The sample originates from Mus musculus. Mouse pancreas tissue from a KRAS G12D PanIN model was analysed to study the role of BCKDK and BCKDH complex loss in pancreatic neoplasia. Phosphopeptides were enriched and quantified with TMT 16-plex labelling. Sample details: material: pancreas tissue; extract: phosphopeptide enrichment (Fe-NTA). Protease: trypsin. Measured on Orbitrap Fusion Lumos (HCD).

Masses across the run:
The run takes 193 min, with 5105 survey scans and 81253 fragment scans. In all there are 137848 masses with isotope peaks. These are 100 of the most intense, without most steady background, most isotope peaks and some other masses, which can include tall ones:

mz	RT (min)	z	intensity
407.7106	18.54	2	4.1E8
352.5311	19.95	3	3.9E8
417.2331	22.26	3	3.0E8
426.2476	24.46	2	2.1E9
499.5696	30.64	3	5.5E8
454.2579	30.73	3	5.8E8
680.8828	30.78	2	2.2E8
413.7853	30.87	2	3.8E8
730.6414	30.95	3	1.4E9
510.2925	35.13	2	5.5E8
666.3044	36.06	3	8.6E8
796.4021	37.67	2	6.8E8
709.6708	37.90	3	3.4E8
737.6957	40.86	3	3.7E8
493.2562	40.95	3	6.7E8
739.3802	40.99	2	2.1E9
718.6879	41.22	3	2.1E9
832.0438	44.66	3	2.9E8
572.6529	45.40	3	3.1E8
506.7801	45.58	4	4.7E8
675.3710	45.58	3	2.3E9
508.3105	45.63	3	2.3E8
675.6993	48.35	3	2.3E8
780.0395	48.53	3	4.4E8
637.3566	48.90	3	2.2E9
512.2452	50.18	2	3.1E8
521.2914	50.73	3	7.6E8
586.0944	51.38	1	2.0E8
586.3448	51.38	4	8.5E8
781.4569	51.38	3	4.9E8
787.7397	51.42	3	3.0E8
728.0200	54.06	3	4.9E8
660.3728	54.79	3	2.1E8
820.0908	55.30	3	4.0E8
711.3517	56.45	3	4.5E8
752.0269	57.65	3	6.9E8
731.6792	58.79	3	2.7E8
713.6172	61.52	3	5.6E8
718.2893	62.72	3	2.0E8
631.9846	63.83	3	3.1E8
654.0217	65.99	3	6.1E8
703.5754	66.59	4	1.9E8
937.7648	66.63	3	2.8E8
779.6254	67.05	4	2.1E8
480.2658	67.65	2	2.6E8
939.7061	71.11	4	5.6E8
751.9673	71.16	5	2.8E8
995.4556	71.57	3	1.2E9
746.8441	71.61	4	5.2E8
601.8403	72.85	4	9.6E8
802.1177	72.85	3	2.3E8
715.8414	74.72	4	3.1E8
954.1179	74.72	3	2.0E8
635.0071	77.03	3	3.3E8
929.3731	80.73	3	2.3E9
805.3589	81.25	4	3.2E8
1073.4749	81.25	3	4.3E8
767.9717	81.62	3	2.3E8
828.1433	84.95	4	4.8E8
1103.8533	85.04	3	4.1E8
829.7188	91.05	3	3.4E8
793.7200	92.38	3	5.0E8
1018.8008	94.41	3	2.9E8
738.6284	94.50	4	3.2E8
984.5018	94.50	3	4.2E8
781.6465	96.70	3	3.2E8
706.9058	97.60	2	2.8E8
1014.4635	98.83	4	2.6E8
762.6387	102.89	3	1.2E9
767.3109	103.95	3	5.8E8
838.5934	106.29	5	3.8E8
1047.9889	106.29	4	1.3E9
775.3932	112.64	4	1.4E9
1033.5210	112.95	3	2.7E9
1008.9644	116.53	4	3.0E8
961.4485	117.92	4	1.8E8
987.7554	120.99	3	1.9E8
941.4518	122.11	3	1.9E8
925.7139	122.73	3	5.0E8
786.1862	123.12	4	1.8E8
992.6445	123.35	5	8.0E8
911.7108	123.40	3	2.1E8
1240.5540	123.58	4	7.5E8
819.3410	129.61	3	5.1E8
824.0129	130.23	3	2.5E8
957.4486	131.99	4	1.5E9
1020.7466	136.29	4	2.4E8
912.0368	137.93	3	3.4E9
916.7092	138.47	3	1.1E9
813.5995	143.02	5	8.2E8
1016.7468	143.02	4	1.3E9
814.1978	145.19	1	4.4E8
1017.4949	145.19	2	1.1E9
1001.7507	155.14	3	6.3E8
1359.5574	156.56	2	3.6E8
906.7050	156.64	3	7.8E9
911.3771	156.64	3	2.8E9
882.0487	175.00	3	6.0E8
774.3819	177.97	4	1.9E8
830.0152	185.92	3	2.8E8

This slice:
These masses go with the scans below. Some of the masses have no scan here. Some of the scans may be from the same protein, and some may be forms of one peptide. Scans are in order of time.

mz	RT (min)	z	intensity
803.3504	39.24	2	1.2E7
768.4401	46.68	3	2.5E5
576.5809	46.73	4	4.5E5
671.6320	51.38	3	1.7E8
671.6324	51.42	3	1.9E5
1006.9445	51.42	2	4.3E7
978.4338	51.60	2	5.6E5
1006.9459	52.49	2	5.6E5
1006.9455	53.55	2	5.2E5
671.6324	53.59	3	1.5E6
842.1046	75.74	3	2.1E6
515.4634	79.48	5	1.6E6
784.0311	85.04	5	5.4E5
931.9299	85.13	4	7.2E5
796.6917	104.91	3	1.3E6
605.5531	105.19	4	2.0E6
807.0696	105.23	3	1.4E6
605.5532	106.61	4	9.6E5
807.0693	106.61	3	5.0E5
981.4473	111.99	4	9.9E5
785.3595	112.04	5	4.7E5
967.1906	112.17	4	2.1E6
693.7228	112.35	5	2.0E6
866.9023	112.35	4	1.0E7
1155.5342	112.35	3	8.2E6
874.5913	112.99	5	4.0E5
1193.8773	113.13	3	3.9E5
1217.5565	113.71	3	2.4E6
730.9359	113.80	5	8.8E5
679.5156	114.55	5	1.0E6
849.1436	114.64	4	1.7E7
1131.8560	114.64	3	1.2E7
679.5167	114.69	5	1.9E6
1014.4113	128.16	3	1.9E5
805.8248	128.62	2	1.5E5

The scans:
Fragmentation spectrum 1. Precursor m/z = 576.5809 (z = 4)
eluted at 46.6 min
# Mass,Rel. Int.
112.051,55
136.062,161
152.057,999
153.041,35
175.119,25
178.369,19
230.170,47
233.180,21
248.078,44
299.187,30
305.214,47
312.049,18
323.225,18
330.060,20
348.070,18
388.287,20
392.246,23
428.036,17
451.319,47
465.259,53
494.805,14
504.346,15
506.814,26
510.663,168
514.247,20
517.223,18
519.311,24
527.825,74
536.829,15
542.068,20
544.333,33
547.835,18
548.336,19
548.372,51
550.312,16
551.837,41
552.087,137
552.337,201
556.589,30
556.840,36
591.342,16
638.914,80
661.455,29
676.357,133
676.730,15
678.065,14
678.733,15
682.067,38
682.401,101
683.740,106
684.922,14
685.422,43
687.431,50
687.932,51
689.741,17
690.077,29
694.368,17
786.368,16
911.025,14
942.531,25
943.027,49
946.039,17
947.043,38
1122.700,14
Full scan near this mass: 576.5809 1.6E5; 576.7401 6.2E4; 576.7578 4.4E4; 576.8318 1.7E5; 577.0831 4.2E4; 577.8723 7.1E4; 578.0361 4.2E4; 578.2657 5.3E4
What it could be:
#1 [TMTpro]-SASGS[Phospho]PRPAGAK[TMTpro]PK[TMTpro]: 90%
Identified fragments: whole tag (305.214), b1 (392.246), y1 (451.319), b7-H3PO4++ (465.259), y9+++ (510.663), b7++ (514.247), y2 (548.372), b3 (550.312), p-H3PO4++++ (552.087), p-H3PO4++++ isotope (552.337), y7++ (638.914), b5-H3PO4 (676.357)

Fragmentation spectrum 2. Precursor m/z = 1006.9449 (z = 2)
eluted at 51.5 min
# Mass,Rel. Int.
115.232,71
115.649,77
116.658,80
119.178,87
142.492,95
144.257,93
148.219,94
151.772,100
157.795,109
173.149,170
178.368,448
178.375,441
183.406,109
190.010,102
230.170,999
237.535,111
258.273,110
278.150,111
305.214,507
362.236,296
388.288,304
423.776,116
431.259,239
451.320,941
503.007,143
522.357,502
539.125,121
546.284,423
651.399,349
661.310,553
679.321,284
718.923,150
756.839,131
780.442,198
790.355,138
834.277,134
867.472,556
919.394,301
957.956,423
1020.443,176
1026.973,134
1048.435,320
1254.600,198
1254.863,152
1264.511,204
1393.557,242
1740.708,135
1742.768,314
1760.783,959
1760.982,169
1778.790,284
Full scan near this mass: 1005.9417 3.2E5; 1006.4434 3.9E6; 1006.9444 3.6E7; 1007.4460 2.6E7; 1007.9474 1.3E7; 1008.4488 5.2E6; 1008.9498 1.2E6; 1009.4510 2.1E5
What it could be:
#1 [TMTpro]-GS[Phospho]DDEEESEEAK[TMTpro]: 99%
Identified fragments: whole tag (305.214), b1 (362.236), b2-H3PO4 (431.259), y1 (451.320), y2 (522.357), b3-H3PO4 (546.284), y3 (651.399), b4-H3PO4 (661.310), y4 (780.442), b5-H3PO4 (790.355), y5 (867.472), b6-H3PO4 (919.394), p-H3PO4++ (957.956), b7-H3PO4 (1048.435), y8 (1254.600), b9-H3PO4 (1264.511), b10-H3PO4 (1393.557)

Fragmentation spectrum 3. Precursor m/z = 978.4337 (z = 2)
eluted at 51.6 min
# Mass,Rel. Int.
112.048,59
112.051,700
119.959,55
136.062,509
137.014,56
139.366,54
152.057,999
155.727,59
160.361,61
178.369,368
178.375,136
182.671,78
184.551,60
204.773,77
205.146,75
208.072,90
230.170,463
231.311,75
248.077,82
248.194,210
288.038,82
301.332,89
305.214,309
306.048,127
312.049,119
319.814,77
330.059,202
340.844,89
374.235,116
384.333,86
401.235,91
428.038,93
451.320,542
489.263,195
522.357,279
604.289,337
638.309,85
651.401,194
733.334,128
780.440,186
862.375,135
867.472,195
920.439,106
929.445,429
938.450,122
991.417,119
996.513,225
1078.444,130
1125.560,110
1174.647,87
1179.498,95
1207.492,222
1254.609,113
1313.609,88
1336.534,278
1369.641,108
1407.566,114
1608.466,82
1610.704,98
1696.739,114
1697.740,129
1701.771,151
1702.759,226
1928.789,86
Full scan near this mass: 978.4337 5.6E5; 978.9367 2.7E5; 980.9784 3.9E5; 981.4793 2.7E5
Relative to scan 2, the neutral mass is about 57.02 Da lighter. The peaks in common include that scan's y1, y2, y3, y4, y5 and y8.
What it could be:
#1 [TMTpro]-S[Phospho]DDEEESEEAK[TMTpro]: 99%
Identified fragments: whole tag (305.214), y1 (451.320), b2-H3PO4 (489.263), y2 (522.357), b3-H3PO4 (604.289), y3 (651.401), b4-H3PO4 (733.334), y4 (780.440), b5-H3PO4 (862.375), y5 (867.472), p-H3PO4++ (929.445), b6-H3PO4 (991.417), y6 (996.513), b7-H3PO4 (1078.444), y7 (1125.560), b8-H3PO4 (1207.492), y8 (1254.609), b9-H3PO4 (1336.534), y9 (1369.641), b10-H3PO4 (1407.566)

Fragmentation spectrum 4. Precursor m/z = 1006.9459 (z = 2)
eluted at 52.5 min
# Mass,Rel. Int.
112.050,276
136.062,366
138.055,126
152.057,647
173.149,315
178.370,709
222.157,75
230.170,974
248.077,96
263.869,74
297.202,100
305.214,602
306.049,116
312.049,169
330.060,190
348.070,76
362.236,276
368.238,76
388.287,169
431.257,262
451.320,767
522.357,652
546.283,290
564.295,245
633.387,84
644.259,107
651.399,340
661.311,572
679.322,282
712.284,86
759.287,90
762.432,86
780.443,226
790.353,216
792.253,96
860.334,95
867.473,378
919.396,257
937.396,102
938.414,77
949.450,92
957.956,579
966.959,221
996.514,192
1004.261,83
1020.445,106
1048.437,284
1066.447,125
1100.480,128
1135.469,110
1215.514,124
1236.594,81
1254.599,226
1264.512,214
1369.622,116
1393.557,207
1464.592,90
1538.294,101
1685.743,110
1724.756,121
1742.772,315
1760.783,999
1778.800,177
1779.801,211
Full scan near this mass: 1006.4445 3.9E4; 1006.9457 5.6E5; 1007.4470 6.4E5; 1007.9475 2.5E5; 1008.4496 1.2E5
Same precursor as scan 2. Recurring here: that scan's b1, y1, y2, y3, y4, y5 and y8.
What it could be:
#1 [TMTpro]-GS[Phospho]DDEEESEEAK[TMTpro]: 99%
Identified fragments: whole tag (305.214), b1 (362.236), b2-H3PO4 (431.257), y1 (451.320), y2 (522.357), b3-H3PO4 (546.283), y3-H2O (633.387), b3 (644.259), y3 (651.399), b4-H3PO4 (661.311), b4 (759.287), y4-H2O (762.432), y4 (780.443), b5-H3PO4 (790.353), y5 (867.473), b6-H3PO4 (919.396), p-H3PO4++ (957.956), y6 (996.514), b7-H3PO4 (1048.437), b8-H3PO4 (1135.469), y8-H2O (1236.594), y8 (1254.599), b9-H3PO4 (1264.512), y9 (1369.622), b10-H3PO4 (1393.557), b11-H3PO4 (1464.592)

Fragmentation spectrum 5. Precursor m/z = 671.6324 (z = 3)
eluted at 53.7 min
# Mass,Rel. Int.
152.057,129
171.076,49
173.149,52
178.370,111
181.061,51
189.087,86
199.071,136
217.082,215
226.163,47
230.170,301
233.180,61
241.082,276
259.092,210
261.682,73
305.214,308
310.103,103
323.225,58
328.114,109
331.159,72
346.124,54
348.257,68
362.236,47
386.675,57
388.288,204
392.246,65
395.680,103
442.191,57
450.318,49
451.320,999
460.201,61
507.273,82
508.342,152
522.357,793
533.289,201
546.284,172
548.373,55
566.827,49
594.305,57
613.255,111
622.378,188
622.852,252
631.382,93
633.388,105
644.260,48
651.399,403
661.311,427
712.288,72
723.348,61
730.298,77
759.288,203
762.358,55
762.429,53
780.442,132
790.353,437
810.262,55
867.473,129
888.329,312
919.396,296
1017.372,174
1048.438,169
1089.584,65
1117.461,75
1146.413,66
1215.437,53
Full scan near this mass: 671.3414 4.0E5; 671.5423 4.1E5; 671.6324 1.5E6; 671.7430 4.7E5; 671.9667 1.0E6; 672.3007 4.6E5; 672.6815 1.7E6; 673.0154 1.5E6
Same neutral mass as scan 2, in a different charge state, but 2 min later. Shared peaks include scan 2's b1, y1, y2, y3, y4 and y5.
What it could be:
#1 [TMTpro]-GS[Phospho]DDEEESEEAK[TMTpro]: 99%
Identified fragments: internal ES-CO (189.087), internal ES-H2O (199.071), internal ES (217.082), y1++ (226.163), internal EE-H2O (241.082), internal EE (259.092), y2++ (261.682), whole tag (305.214), internal EES-H2O (328.114), internal EES (346.124), b1 (362.236), y1 (451.320), y2 (522.357), b3-H3PO4 (546.284), y3-H2O (633.388), b3 (644.260), y3 (651.399), b4-H3PO4 (661.311), b4 (759.288), y4-H2O (762.429), y4 (780.442), b5-H3PO4 (790.353), y5 (867.473), b5 (888.329), b6-H3PO4 (919.396), b6 (1017.372), b7-H3PO4 (1048.438), b7 (1146.413), b8-H2O (1215.437)

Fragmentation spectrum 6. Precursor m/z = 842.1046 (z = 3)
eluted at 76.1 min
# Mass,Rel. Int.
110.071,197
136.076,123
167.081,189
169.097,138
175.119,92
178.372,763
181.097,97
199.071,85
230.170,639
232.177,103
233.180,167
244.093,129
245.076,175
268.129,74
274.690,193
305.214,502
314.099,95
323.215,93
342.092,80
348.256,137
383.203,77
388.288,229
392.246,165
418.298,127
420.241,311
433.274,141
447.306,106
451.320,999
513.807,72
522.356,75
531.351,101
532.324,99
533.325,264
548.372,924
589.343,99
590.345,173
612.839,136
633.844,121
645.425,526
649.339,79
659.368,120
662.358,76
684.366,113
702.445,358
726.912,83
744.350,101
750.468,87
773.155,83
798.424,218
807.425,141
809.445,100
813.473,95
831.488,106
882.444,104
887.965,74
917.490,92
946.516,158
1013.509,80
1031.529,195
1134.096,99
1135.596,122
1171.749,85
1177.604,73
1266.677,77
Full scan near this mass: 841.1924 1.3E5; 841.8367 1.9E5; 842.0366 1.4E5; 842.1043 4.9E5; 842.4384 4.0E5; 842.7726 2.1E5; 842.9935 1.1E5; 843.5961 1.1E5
What it could be:
#1 [TMTpro]-DSK[TMTpro]S[Phospho]EETLDEGPPK[TMTpro]: 50%
#2 [TMTpro]-DS[Phospho]K[TMTpro]SEETLDEGPPK[TMTpro]: 40%
#3 [TMTpro]-DSK[TMTpro]SEET[Phospho]LDEGPPK[TMTpro]: 10%
Identified fragments (top candidate): y2++ (274.690), whole tag (305.214), y3++ (323.215), a1 (392.246), b1 (420.241), y1 (451.320), y2-NH3 (531.351), y2 (548.372), b6-H3PO4++ (633.844), y3 (645.425), b7-H3PO4++ (684.366), y4 (702.445), b9-H3PO4++ (798.424), p-H3PO4+++ (809.445), y5-H2O (813.473), y5 (831.488), y6 (946.516), b6-H3PO4 (1266.677)

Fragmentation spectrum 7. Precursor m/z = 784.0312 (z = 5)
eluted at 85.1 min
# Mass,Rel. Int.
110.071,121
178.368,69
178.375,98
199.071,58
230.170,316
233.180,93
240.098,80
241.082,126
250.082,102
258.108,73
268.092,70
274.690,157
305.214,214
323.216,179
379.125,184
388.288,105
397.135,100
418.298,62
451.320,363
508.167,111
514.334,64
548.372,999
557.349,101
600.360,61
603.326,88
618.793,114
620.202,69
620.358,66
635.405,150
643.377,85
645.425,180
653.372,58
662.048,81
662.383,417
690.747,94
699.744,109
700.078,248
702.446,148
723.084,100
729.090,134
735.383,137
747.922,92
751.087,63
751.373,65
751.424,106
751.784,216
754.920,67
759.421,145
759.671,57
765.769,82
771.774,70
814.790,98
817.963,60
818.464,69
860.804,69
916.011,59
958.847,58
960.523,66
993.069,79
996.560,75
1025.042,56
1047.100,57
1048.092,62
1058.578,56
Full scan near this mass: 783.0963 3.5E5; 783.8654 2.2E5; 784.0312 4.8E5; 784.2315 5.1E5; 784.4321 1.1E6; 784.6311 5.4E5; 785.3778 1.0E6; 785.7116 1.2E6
What it could be:
#1 [TMTpro]-LSDDK[TMTpro]PK[TMTpro]DSK[TMTpro]S[Phospho]EETLDEGPPK[TMTpro]: 35%
#2 [TMTpro]-LSDDK[TMTpro]PK[TMTpro]DS[Phospho]K[TMTpro]SEETLDEGPPK[TMTpro]: 30%
#3 [TMTpro]-LSDDK[TMTpro]PK[TMTpro]DSK[TMTpro]SEET[Phospho]LDEGPPK[TMTpro]: 20%
Identified fragments (top candidate): y2++ (274.690), whole tag (305.214), y3++ (323.216), b1 (418.298), y1 (451.320), y2 (548.372), b3 (620.358), y3 (645.425), y4 (702.446), b4 (735.383), y12-H3PO4++ (960.523)

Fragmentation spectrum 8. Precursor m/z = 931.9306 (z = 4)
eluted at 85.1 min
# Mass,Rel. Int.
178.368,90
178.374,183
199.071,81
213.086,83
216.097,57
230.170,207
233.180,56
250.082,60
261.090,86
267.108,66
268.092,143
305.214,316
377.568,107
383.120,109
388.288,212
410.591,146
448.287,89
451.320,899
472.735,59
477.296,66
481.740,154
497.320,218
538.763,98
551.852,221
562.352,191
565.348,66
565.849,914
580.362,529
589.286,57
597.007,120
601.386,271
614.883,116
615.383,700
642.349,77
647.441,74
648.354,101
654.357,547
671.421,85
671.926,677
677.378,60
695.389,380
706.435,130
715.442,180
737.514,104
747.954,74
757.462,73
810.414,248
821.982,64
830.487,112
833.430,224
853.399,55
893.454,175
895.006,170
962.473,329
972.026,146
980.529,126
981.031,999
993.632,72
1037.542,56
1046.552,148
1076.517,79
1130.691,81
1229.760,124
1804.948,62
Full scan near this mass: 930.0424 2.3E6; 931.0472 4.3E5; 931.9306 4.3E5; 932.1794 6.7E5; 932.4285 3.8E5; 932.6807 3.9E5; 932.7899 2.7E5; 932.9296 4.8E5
What it could be:
#1 [TMTpro]-K[TMTpro]QQHVISTEEGDMMETNS[Phospho]T[Phospho]DDEK[TMTpro]: 60%
#2 [TMTpro]-K[TMTpro]QQHVISTEEGDMMET[Phospho]NST[Phospho]DDEK[TMTpro]: 30%
#3 [TMTpro]-K[TMTpro]QQHVISTEEGDMMET[Phospho]NS[Phospho]TDDEK[TMTpro]: 5%
Identified fragments (top candidate): internal TN (216.097), internal ME (261.090), whole tag (305.214), b4+++ (377.568), b5+++ (410.591), b6+++ (448.287), y1 (451.320), b7+++ (477.296), b3++ (497.320), y2-H2O (562.352), b4++ (565.849), y2 (580.362), b10+++ (597.007), b5++ (615.383), b12+++ (654.357), b6++ (671.926), y3-H2O (677.378), y3 (695.389), b7-H2O++ (706.435), b7++ (715.442), b1 (737.514), y4 (810.414), b9++ (830.487), y5-H3PO4 (893.454), b10++ (895.006), b12-H2O++ (972.026), b12++ (981.031), b3 (993.632), b13-H2O++ (1037.542), b13++ (1046.552), b4 (1130.691), b5 (1229.760)

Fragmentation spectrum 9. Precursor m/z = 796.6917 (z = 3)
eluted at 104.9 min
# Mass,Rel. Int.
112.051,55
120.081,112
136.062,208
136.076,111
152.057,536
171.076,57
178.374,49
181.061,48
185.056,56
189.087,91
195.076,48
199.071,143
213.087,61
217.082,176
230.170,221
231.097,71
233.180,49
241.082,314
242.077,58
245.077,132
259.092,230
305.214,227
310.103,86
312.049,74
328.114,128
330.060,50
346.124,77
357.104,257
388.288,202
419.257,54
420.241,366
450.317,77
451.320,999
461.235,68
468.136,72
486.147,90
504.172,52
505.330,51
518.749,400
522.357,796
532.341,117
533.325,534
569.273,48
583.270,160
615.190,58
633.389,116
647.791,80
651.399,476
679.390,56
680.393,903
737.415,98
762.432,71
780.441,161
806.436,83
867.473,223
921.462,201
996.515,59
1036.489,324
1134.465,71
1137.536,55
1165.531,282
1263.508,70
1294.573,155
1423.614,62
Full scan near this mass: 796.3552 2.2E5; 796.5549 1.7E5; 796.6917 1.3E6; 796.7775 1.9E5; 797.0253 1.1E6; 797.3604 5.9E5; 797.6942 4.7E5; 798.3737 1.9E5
Relative to scan 4, the neutral mass is about 375.18 Da heavier. Shared peaks include that scan's y1, y2, y3, y4, y5 and y6. Shifted by that mass: scan 4's b1 to 737.415 (b4 here), b4 to 1134.465 (b7 here).
What it could be:
#1 [TMTpro]-DLFGS[Phospho]DDEEESEEAK[TMTpro]: 99%
Identified fragments: immonium F (120.081), internal ES-CO (189.087), internal ES-H2O (199.071), internal ES (217.082), internal EE-CO (231.097), internal EE-H2O (241.082), internal DE (245.077), internal EE (259.092), whole tag (305.214), internal EES-H2O (328.114), internal EES (346.124), b1 (420.241), y1 (451.320), a2 (505.330), y2 (522.357), b2 (533.325), y3-H2O (633.389), y3 (651.399), b3 (680.393), b4 (737.415), y4-H2O (762.432), y4 (780.441), b5-H3PO4 (806.436), y5 (867.473), b6-H3PO4 (921.462), y6 (996.515), b7-H3PO4 (1036.489), b7 (1134.465), b8-H3PO4 (1165.531), b8 (1263.508), b9-H3PO4 (1294.573), b10-H3PO4 (1423.614)

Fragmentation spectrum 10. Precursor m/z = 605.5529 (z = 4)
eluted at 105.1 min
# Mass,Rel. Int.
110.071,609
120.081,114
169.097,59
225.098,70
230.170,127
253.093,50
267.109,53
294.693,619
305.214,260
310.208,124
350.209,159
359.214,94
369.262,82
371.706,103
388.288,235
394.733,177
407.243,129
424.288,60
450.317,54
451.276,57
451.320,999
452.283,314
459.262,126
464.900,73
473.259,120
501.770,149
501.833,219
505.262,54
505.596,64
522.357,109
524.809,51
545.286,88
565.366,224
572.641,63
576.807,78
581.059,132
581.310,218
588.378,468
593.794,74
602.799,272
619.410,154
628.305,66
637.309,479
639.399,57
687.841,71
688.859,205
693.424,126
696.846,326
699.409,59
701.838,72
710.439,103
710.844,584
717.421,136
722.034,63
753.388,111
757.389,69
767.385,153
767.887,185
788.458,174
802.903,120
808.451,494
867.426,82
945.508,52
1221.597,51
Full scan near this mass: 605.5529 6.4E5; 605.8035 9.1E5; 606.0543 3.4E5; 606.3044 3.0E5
What it could be:
#1 [TMTpro]-FLQDHGSDS[Phospho]FLAEHK[TMTpro]: 95%
Identified fragments: immonium H (110.071), immonium F (120.081), internal DH-CO (225.098), internal DH (253.093), internal EH (267.109), y2++ (294.693), whole tag (305.214), y6+++ (350.209), y3++ (359.214), y4++ (394.733), a1 (424.288), y5++ (451.276), y1 (451.320), b1 (452.283), b5++ (473.259), b6++ (501.770), y6++ (524.809), b7++ (545.286), b2 (565.366), p-H3PO4++++ (581.059), p-H3PO4++++ isotope (581.310), y2 (588.378), b8-H2O++ (593.794), b8++ (602.799), b9-H3PO4++ (637.309), y10-H3PO4++ (688.859), b3 (693.424), y3-H2O (699.409), b10-H3PO4++ (710.844), y3 (717.421), y11-H3PO4++ (757.389), b11-H3PO4++ (767.385), b11-H3PO4++ isotope (767.887), y4 (788.458), b12-H3PO4++ (802.903), b4 (808.451), b13-H3PO4++ (867.426), b5 (945.508)

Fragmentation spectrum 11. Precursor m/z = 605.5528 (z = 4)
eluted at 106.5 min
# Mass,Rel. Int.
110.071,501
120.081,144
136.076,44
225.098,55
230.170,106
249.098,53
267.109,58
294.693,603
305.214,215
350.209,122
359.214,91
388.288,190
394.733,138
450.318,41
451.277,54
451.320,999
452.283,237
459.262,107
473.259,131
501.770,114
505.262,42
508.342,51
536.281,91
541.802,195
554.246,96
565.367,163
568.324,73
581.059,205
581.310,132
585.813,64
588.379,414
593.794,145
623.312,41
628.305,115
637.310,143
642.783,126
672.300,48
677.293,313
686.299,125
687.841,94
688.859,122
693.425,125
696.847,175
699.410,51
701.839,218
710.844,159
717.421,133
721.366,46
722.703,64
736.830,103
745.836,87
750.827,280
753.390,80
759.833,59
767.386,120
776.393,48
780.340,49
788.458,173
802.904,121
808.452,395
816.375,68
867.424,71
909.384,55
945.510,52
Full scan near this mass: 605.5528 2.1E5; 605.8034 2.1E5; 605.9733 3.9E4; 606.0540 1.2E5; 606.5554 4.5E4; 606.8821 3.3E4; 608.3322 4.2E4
The same precursor as scan 10. A modification may sit on another residue here, which would move the fragments between the two sites. The peaks in common include scan 10's y2, y2++, y3, y3++, y4, y4++, y5++ and y6+++.
What it could be:
#1 [TMTpro]-FLQDHGS[Phospho]DSFLAEHK[TMTpro]: 99%
Identified fragments: immonium H (110.071), immonium F (120.081), internal EH-H2O (249.098), internal EH (267.109), y2++ (294.693), whole tag (305.214), y6+++ (350.209), y3++ (359.214), y4++ (394.733), y5++ (451.277), y1 (451.320), b1 (452.283), b5++ (473.259), b6++ (501.770), b7-H3PO4++ (536.281), b2 (565.367), y7++ (568.324), p-H3PO4++++ (581.059), p-H3PO4++++ isotope (581.310), y2 (588.379), b8-H3PO4++ (593.794), b9-H3PO4++ (637.310), b8++ (642.783), b9-H2O++ (677.293), b9++ (686.299), y10-H3PO4++ (688.859), b3 (693.425), y3-H2O (699.410), b10-H3PO4++ (710.844), y3 (717.421), b10-H2O++ (750.827), b10++ (759.833), b11-H3PO4++ (767.386), y4 (788.458), b12-H3PO4++ (802.904), b4 (808.452), b11++ (816.375), b13-H3PO4++ (867.424), b5 (945.510)

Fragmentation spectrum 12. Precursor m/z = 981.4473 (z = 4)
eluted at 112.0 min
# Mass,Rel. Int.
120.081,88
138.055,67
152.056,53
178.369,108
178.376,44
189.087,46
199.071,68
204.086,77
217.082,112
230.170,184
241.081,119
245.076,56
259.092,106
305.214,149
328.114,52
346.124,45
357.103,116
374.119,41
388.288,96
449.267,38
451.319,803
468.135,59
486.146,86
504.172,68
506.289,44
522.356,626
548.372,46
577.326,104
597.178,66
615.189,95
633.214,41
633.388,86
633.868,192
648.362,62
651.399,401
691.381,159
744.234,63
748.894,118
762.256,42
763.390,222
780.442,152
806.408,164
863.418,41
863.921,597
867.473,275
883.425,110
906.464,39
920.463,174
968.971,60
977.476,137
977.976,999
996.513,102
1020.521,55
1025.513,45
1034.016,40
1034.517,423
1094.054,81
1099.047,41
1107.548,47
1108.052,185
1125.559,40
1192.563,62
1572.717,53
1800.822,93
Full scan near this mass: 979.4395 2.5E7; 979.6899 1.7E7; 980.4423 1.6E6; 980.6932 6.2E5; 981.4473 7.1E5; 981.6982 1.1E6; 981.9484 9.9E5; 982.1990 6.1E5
Against scan 9, the neutral mass is about 1534.71 Da heavier. Recurring here: that scan's y1, y2, y3, y4, y5 and y6.
What it could be:
#1 [TMTpro]-GSGAADAK[TMTpro]DDDDIDLFGS[Phospho]DDEEESEEAK[TMTpro]: 99%
Identified fragments: immonium F (120.081), internal ES-CO (189.087), internal ES-H2O (199.071), internal ES (217.082), internal EE-H2O (241.081), internal DE (245.076), internal EE (259.092), whole tag (305.214), internal EES-H2O (328.114), internal EES (346.124), internal DEE (374.119), b2 (449.267), y1 (451.319), b3 (506.289), y2 (522.356), b4 (577.326), y3-H2O (633.388), b8++ (633.868), b5 (648.362), y3 (651.399), b9++ (691.381), b10++ (748.894), b6 (763.390), y4 (780.442), b11++ (806.408), b12++ (863.921), y5 (867.473), b13++ (920.463), b14-H2O++ (968.971), b14++ (977.976), y6 (996.513), b15-H2O++ (1025.513), b15++ (1034.517), b16-H2O++ (1099.047), y7-H2O (1107.548), b16++ (1108.052), y7 (1125.559)

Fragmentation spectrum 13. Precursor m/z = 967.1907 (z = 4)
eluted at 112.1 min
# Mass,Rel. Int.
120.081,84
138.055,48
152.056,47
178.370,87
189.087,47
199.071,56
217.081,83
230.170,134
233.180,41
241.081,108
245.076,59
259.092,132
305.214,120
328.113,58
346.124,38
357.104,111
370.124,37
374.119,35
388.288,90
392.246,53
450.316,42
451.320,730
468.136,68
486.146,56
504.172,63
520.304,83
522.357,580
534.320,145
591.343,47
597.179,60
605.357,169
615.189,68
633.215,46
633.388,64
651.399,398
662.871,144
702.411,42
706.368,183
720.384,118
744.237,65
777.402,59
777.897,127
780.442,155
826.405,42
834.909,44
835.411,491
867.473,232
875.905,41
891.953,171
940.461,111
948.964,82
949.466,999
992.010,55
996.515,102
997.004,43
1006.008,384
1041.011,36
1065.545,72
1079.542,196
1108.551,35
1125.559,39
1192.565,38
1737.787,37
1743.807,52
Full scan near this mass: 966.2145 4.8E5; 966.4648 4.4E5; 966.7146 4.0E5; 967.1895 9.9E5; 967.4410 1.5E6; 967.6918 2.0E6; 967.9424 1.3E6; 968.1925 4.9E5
Against scan 12, this peptide measures about 57.03 Da lighter. Shared peaks include scan 12's y1, y2, y3, y4, y5, y6 and y7. Shifted by that mass, divided by the ion's charge: that scan's b2 to 392.246 (b1 here), b4 to 520.304 (b3 here), b5 to 591.343 (b4 here), b6 to 706.368 (b5 here), b8++ to 605.357 (b7++ here).
What it could be:
#1 [TMTpro]-SGAADAK[TMTpro]DDDDIDLFGS[Phospho]DDEEESEEAK[TMTpro]: 99%
Identified fragments: immonium F (120.081), internal ES-CO (189.087), internal ES-H2O (199.071), internal ES (217.081), internal EE-H2O (241.081), internal DE (245.076), internal EE (259.092), whole tag (305.214), internal EES-H2O (328.113), internal EES (346.124), internal DEE (374.119), b1 (392.246), y1 (451.320), b3 (520.304), y2 (522.357), b4 (591.343), b7++ (605.357), y3-H2O (633.388), y3 (651.399), b8++ (662.871), b5 (706.368), b9++ (720.384), b6 (777.402), b10++ (777.897), y4 (780.442), b11-H2O++ (826.405), b11++ (835.411), y5 (867.473), b12++ (891.953), b13-H2O++ (940.461), b13++ (949.466), y6 (996.515), b14-H2O++ (997.004), b14++ (1006.008), b15++ (1079.542), y7 (1125.559)

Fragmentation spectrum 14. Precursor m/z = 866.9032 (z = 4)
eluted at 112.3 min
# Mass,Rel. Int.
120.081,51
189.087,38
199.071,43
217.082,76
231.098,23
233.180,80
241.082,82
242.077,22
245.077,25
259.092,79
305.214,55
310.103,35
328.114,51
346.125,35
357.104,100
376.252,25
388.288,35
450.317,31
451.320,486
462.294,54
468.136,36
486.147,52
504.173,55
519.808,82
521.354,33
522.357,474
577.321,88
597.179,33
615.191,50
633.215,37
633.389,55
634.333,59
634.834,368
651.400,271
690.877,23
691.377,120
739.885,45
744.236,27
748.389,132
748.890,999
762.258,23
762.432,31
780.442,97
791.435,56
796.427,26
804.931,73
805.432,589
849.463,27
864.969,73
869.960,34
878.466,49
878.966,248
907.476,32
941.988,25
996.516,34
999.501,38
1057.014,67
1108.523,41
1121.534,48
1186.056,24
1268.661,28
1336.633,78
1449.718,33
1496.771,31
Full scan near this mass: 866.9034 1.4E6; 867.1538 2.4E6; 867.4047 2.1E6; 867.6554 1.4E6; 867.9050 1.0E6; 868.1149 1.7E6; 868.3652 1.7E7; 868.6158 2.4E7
Compared with scan 13, the neutral mass is about 401.15 Da lighter. Shared peaks include scan 13's y1, y2, y3, y4 and y6. Moved by the same mass, divided by the ion's charge: scan 13's b6 to 376.252 (b1 here), b8++ to 462.294 (b3++ here), b9++ to 519.808 (b4++ here), b10++ to 577.321 (b5++ here), b11++ to 634.834 (b6++ here).
What it could be:
#1 [TMTpro]-AK[TMTpro]DDDDIDLFGS[Phospho]DDEEESEEAK[TMTpro]: 99%
Identified fragments: immonium F (120.081), internal ES-CO (189.087), internal ES-H2O (199.071), internal ES (217.082), internal EE-CO (231.098), internal EE-H2O (241.082), internal DE (245.077), internal EE (259.092), whole tag (305.214), internal EES-H2O (328.114), internal EES (346.125), b1 (376.252), y1 (451.320), b3++ (462.294), b4++ (519.808), y2 (522.357), b5++ (577.321), y3-H2O (633.389), b6++ (634.834), y3 (651.400), b7++ (691.377), b8-H2O++ (739.885), b8++ (748.890), y4-H2O (762.432), y4 (780.442), b9-H2O++ (796.427), b9++ (805.432), y5-H2O (849.463), b10-H2O++ (869.960), b10++ (878.966), b11++ (907.476), b12-H3PO4++ (941.988), y6 (996.516), b13-H3PO4++ (999.501), b14-H3PO4++ (1057.014), y7-NH3 (1108.523), b15-H3PO4++ (1121.534), b16-H3PO4++ (1186.056), b6 (1268.661), b8 (1496.771)

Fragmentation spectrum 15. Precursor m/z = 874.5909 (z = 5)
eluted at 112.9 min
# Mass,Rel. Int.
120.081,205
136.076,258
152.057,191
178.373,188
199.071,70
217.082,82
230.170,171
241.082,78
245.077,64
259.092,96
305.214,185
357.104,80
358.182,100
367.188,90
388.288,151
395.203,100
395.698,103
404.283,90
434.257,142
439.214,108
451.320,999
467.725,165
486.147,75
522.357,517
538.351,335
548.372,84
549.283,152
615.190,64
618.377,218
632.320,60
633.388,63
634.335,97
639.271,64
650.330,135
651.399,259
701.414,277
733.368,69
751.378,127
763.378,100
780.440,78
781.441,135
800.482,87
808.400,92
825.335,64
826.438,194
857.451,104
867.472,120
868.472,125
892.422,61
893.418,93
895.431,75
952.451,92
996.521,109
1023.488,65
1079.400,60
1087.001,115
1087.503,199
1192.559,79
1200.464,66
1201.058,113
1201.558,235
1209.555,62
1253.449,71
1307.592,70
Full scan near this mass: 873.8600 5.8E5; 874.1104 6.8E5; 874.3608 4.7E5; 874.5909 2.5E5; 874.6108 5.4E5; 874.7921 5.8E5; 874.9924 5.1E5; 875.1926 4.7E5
Against scan 12, this peptide measures about 446.16 Da heavier. Shared peaks include that scan's y1, y2, y3, y4, y5 and y6. Moved by the same mass, divided by the ion's charge: that scan's b2 to 895.431 (b6 here), b3 to 952.451 (b7 here), b4 to 1023.488 (b8 here), b6 to 1209.555 (b10 here), b12++ to 1087.001 (b16++ here).
What it could be:
#1 [TMTpro]-EDTTGSGAADAK[TMTpro]DDDDIDLFGS[Phospho]DDEEESEEAK[TMTpro]: 98%
Identified fragments: immonium F (120.081), internal DT-H2O (199.071), internal DT (217.082), internal EE-H2O (241.082), internal DE (245.077), internal EE (259.092), whole tag (305.214), b1 (434.257), y1 (451.320), y2 (522.357), b2 (549.283), b3-H2O (632.320), y3-H2O (633.388), b3 (650.330), y3 (651.399), b4-H2O (733.368), b4 (751.378), y4 (780.440), b5 (808.400), y5 (867.472), y5 isotope (868.472), b6 (895.431), b7 (952.451), y6 (996.521), b8 (1023.488), b16++ (1087.001), b16++ isotope (1087.503), b18++ (1201.058), b18++ isotope (1201.558), b10 (1209.555)

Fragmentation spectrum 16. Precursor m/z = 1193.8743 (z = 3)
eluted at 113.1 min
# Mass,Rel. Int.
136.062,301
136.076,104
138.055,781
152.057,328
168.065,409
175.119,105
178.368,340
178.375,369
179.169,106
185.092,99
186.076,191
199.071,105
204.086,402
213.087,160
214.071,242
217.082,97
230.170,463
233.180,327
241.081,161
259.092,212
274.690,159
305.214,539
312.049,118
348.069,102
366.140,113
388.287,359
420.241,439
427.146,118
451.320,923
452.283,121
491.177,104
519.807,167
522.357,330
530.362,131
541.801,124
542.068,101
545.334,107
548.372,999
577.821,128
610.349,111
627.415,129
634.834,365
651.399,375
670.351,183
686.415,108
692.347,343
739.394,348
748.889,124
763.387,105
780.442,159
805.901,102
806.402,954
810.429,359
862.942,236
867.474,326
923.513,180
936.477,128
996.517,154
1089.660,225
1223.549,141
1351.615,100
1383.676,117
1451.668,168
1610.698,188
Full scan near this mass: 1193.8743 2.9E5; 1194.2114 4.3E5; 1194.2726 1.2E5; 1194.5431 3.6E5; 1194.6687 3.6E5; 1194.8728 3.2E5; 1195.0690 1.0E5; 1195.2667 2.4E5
Against scan 14, this peptide measures about 115.02 Da heavier. Recurring here: that scan's y1, y2, y3, y4 and y6. Shifted by that mass, divided by the ion's charge: that scan's b3++ to 519.807 (b4++ here), b5++ to 634.834 (b6++ here), b6 to 1383.676 (b7 here), b6++ to 692.347 (b7++ here), b7++ to 748.889 (b8++ here).
What it could be:
#1 [TMTpro]-DAK[TMTpro]DDDDIDLFGS[Phospho]DDEEESEEAK[TMTpro]: 98%
Identified fragments: whole tag (305.214), b1 (420.241), y1 (451.320), b4++ (519.807), y2 (522.357), b6++ (634.834), y3 (651.399), b7++ (692.347), b8++ (748.889), y4 (780.442), b9++ (806.402), b10++ (862.942), y5 (867.474), b11++ (936.477), y6 (996.517), y9-H2O (1351.615), b7 (1383.676), y12-H3PO4 (1610.698)

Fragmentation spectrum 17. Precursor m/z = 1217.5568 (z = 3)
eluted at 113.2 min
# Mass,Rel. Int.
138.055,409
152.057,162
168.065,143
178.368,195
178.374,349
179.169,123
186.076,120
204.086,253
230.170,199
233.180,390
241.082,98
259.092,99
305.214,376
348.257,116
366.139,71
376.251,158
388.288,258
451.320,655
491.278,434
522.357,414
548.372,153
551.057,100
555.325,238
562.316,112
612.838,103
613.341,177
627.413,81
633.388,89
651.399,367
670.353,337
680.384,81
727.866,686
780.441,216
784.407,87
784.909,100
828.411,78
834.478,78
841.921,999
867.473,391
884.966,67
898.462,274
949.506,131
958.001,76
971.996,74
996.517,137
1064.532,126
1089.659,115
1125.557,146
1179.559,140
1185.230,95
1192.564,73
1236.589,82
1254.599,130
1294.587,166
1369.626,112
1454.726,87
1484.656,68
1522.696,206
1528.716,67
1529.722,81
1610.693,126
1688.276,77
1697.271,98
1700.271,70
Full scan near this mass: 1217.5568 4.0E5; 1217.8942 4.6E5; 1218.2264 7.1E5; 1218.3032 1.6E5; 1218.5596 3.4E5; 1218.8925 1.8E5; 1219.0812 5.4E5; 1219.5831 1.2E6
Compared with scan 16, this peptide measures about 71.05 Da heavier. Shared peaks include scan 16's y1, y2, y3, y4, y5 and y6. Shifted by that mass, divided by the ion's charge: scan 16's b1 to 491.278 (b2 here), b4++ to 555.325 (b5++ here), b6++ to 670.353 (b7++ here), b7 to 1454.726 (b8 here), b7++ to 727.866 (b8++ here).
What it could be:
#1 [TMTpro]-ADAK[TMTpro]DDDDIDLFGS[Phospho]DDEEESEEAK[TMTpro]: 99%
Identified fragments: internal EE-H2O (241.082), internal EE (259.092), whole tag (305.214), a1 (348.257), b1 (376.251), y1 (451.320), b2 (491.278), y2 (522.357), b5++ (555.325), b3 (562.316), b6++ (612.838), y3-H2O (633.388), y3 (651.399), b7++ (670.353), b8++ (727.866), y4 (780.441), b9++ (784.407), b9++ isotope (784.909), b10++ (841.921), y5 (867.473), b11++ (898.462), b12++ (971.996), y6 (996.517), y7 (1125.557), y8-H2O (1236.589), y8 (1254.599), y9 (1369.626), b8 (1454.726), y10 (1484.656), y12-H3PO4 (1610.693)

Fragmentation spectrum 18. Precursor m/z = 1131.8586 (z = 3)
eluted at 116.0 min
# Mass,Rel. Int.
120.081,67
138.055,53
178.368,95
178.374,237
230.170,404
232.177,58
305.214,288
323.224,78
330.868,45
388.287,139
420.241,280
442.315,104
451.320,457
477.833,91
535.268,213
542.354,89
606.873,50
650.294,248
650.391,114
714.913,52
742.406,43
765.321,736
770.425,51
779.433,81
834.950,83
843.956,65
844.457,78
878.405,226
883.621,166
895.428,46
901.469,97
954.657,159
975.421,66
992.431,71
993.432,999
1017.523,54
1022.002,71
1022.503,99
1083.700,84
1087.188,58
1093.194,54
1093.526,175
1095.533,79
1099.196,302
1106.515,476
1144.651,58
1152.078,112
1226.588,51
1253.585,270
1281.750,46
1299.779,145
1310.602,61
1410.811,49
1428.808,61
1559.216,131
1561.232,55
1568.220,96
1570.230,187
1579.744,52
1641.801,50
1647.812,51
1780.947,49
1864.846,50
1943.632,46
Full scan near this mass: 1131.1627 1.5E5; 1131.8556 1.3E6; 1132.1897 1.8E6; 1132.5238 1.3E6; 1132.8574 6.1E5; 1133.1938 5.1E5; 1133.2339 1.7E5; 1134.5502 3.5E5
What it could be:
#1 [TMTpro]-DDDDIDLFGS[Phospho]DDEEESEEAK[TMTpro]K[TMTpro]: 99%
Identified fragments: immonium F (120.081), whole tag (305.214), b1 (420.241), y2++ (442.315), y1 (451.320), y3++ (477.833), b2 (535.268), y4++ (542.354), y5++ (606.873), b3 (650.294), y6++ (650.391), y7++ (714.913), b4 (765.321), y8-H2O++ (770.425), y8++ (779.433), y9-H2O++ (834.950), y9++ (843.956), y9++ isotope (844.457), b5 (878.405), y2 (883.621), y10++ (901.469), y3 (954.657), b6-H2O (975.421), b6 (993.432), y13-H3PO4++ (1022.002), y13-H3PO4++ isotope (1022.503), y4 (1083.700), y14-H3PO4++ (1095.533), p-H3PO4+++ (1099.196), b7 (1106.515), y15-H3PO4++ (1152.078), b8 (1253.585), y6 (1299.779), b9 (1310.602), y7-H2O (1410.811), y7 (1428.808)

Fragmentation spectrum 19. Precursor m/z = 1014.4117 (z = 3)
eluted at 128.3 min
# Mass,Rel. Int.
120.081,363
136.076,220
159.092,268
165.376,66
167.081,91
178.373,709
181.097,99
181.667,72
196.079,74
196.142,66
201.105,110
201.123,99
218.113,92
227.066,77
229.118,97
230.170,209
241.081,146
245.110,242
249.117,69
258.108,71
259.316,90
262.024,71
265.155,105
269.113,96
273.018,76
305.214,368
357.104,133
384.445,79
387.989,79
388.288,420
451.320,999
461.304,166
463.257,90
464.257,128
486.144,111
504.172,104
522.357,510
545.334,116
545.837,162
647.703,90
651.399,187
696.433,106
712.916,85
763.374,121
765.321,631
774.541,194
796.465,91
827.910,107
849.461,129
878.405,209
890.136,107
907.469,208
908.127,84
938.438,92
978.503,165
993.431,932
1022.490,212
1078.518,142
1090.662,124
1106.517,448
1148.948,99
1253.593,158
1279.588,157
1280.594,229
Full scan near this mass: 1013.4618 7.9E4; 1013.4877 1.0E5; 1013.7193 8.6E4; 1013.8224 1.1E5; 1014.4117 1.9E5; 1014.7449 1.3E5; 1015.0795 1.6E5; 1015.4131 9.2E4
Compared with scan 18, this peptide measures about 352.34 Da lighter. Recurring here: that scan's b4, b5, b6, b7, b8 and y1.
What it could be:
#1 [TMTpro]-DDDDIDLFGS[Phospho]DDEEES[Phospho]EEAK[TMTpro]: 99%
Identified fragments: immonium F (120.081), whole tag (305.214), y1 (451.320), y2 (522.357), y3 (651.399), b4 (765.321), y5-H3PO4 (849.461), b5 (878.405), y6-H3PO4 (978.503), b6 (993.431), a7 (1078.518), b7 (1106.517), b8 (1253.593)

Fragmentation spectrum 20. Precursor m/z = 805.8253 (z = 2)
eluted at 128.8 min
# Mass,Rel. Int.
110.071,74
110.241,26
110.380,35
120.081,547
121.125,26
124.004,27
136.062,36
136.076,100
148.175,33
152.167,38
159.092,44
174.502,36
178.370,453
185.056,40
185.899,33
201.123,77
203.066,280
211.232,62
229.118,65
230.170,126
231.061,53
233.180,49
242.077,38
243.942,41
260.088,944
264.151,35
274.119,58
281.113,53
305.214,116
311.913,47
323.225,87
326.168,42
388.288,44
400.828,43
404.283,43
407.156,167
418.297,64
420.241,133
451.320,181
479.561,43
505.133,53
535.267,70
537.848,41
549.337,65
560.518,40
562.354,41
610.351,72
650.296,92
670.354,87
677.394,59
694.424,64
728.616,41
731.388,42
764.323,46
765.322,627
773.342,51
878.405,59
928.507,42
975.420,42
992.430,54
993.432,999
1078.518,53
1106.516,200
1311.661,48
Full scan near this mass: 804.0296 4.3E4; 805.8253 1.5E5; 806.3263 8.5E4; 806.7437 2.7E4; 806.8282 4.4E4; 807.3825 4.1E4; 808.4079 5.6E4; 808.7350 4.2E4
Against scan 19, the neutral mass is about 1430.58 Da lighter. Shared peaks include scan 19's b4, b5, b6 and b7.
What it could be:
#1 [TMTpro]-DDDDIDLFGS[Phospho]D: 99%
Identified fragments: immonium F (120.081), internal DI-CO (201.123), y2-H3PO4 (203.066), internal DI (229.118), internal DD (231.061), y3-H3PO4 (260.088), whole tag (305.214), y4-H3PO4 (407.156), b1 (420.241), y4 (505.133), b2 (535.267), b3 (650.296), b4 (765.322), b5 (878.405), b6-H2O (975.420), b6 (993.432), a7 (1078.518), b7 (1106.516)

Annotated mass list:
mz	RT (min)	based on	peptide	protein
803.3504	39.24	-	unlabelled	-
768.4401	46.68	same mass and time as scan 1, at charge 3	[TMTpro]-SASGS[Phospho]PRPAGAK[TMTpro]PK[TMTpro]	Sap130
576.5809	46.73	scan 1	[TMTpro]-SASGS[Phospho]PRPAGAK[TMTpro]PK[TMTpro]	Sap130
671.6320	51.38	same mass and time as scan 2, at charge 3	[TMTpro]-GS[Phospho]DDEEESEEAK[TMTpro]	Eef1b
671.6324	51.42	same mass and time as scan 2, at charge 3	[TMTpro]-GS[Phospho]DDEEESEEAK[TMTpro]	Eef1b
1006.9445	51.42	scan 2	[TMTpro]-GS[Phospho]DDEEESEEAK[TMTpro]	Eef1b
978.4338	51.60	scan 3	[TMTpro]-S[Phospho]DDEEESEEAK[TMTpro]	Eef1b
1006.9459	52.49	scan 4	[TMTpro]-GS[Phospho]DDEEESEEAK[TMTpro]	Eef1b
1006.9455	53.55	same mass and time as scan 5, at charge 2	[TMTpro]-GS[Phospho]DDEEESEEAK[TMTpro]	Eef1b
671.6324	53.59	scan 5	[TMTpro]-GS[Phospho]DDEEESEEAK[TMTpro]	Eef1b
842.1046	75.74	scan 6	[TMTpro]-DSK[TMTpro]S[Phospho]EETLDEGPPK[TMTpro] (site uncertain)	Fkbp3
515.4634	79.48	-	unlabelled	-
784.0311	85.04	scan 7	[TMTpro]-LSDDK[TMTpro]PK[TMTpro]DSK[TMTpro]S[Phospho]EETLDEGPPK[TMTpro] (site uncertain)	Fkbp3
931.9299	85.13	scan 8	[TMTpro]-K[TMTpro]QQHVISTEEGDMMETNS[Phospho]T[Phospho]DDEK[TMTpro] (site uncertain)	Sap130
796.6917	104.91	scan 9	[TMTpro]-DLFGS[Phospho]DDEEESEEAK[TMTpro]	Eef1b
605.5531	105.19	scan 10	[TMTpro]-FLQDHGSDS[Phospho]FLAEHK[TMTpro]	Fkbp3
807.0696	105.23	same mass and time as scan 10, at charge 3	[TMTpro]-FLQDHGSDS[Phospho]FLAEHK[TMTpro]	Fkbp3
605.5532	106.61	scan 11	[TMTpro]-FLQDHGS[Phospho]DSFLAEHK[TMTpro]	Fkbp3
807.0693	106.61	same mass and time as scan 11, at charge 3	[TMTpro]-FLQDHGS[Phospho]DSFLAEHK[TMTpro]	Fkbp3
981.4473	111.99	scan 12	[TMTpro]-GSGAADAK[TMTpro]DDDDIDLFGS[Phospho]DDEEESEEAK[TMTpro]	Eef1b
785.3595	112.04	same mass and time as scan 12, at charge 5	[TMTpro]-GSGAADAK[TMTpro]DDDDIDLFGS[Phospho]DDEEESEEAK[TMTpro]	Eef1b
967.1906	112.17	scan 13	[TMTpro]-SGAADAK[TMTpro]DDDDIDLFGS[Phospho]DDEEESEEAK[TMTpro]	Eef1b
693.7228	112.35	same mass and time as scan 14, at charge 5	[TMTpro]-AK[TMTpro]DDDDIDLFGS[Phospho]DDEEESEEAK[TMTpro]	Eef1b
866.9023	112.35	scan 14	[TMTpro]-AK[TMTpro]DDDDIDLFGS[Phospho]DDEEESEEAK[TMTpro]	Eef1b
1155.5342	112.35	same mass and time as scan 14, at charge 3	[TMTpro]-AK[TMTpro]DDDDIDLFGS[Phospho]DDEEESEEAK[TMTpro]	Eef1b
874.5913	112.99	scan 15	[TMTpro]-EDTTGSGAADAK[TMTpro]DDDDIDLFGS[Phospho]DDEEESEEAK[TMTpro]	Eef1b
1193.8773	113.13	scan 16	[TMTpro]-DAK[TMTpro]DDDDIDLFGS[Phospho]DDEEESEEAK[TMTpro]	Eef1b
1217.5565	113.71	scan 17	[TMTpro]-ADAK[TMTpro]DDDDIDLFGS[Phospho]DDEEESEEAK[TMTpro]	Eef1b
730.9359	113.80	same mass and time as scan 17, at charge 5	[TMTpro]-ADAK[TMTpro]DDDDIDLFGS[Phospho]DDEEESEEAK[TMTpro]	Eef1b
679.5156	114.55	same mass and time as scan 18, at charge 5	[TMTpro]-DDDDIDLFGS[Phospho]DDEEESEEAK[TMTpro]K[TMTpro]	Eef1b
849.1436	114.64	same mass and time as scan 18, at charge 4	[TMTpro]-DDDDIDLFGS[Phospho]DDEEESEEAK[TMTpro]K[TMTpro]	Eef1b
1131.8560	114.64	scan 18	[TMTpro]-DDDDIDLFGS[Phospho]DDEEESEEAK[TMTpro]K[TMTpro]	Eef1b
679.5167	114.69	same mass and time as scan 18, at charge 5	[TMTpro]-DDDDIDLFGS[Phospho]DDEEESEEAK[TMTpro]K[TMTpro]	Eef1b
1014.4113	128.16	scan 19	[TMTpro]-DDDDIDLFGS[Phospho]DDEEES[Phospho]EEAK[TMTpro]	Eef1b
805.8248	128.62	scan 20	[TMTpro]-DDDDIDLFGS[Phospho]D	Eef1b

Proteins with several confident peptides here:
- Scans 1 and 8: 2 peptides of Histone deacetylase complex subunit SAP130 (Sap130, Q8BIH0). These scans cover residues 679-692 and 847-869 of its 1057 residues.
- Scans 2, 3, 4, 5, 9, 12, 13, 14, 15, 16, 17, 18, 19 and 20: 12 peptides of Elongation factor 1-beta (Eef1b, O70251). These scans cover residues 85-117 of its 225 residues.
- Scans 6, 7, 10 and 11: 3 peptides of Peptidyl-prolyl cis-trans isomerase FKBP3 (Fkbp3, Q62446). These scans cover residues 28-42 and 90-110 of its 224 residues.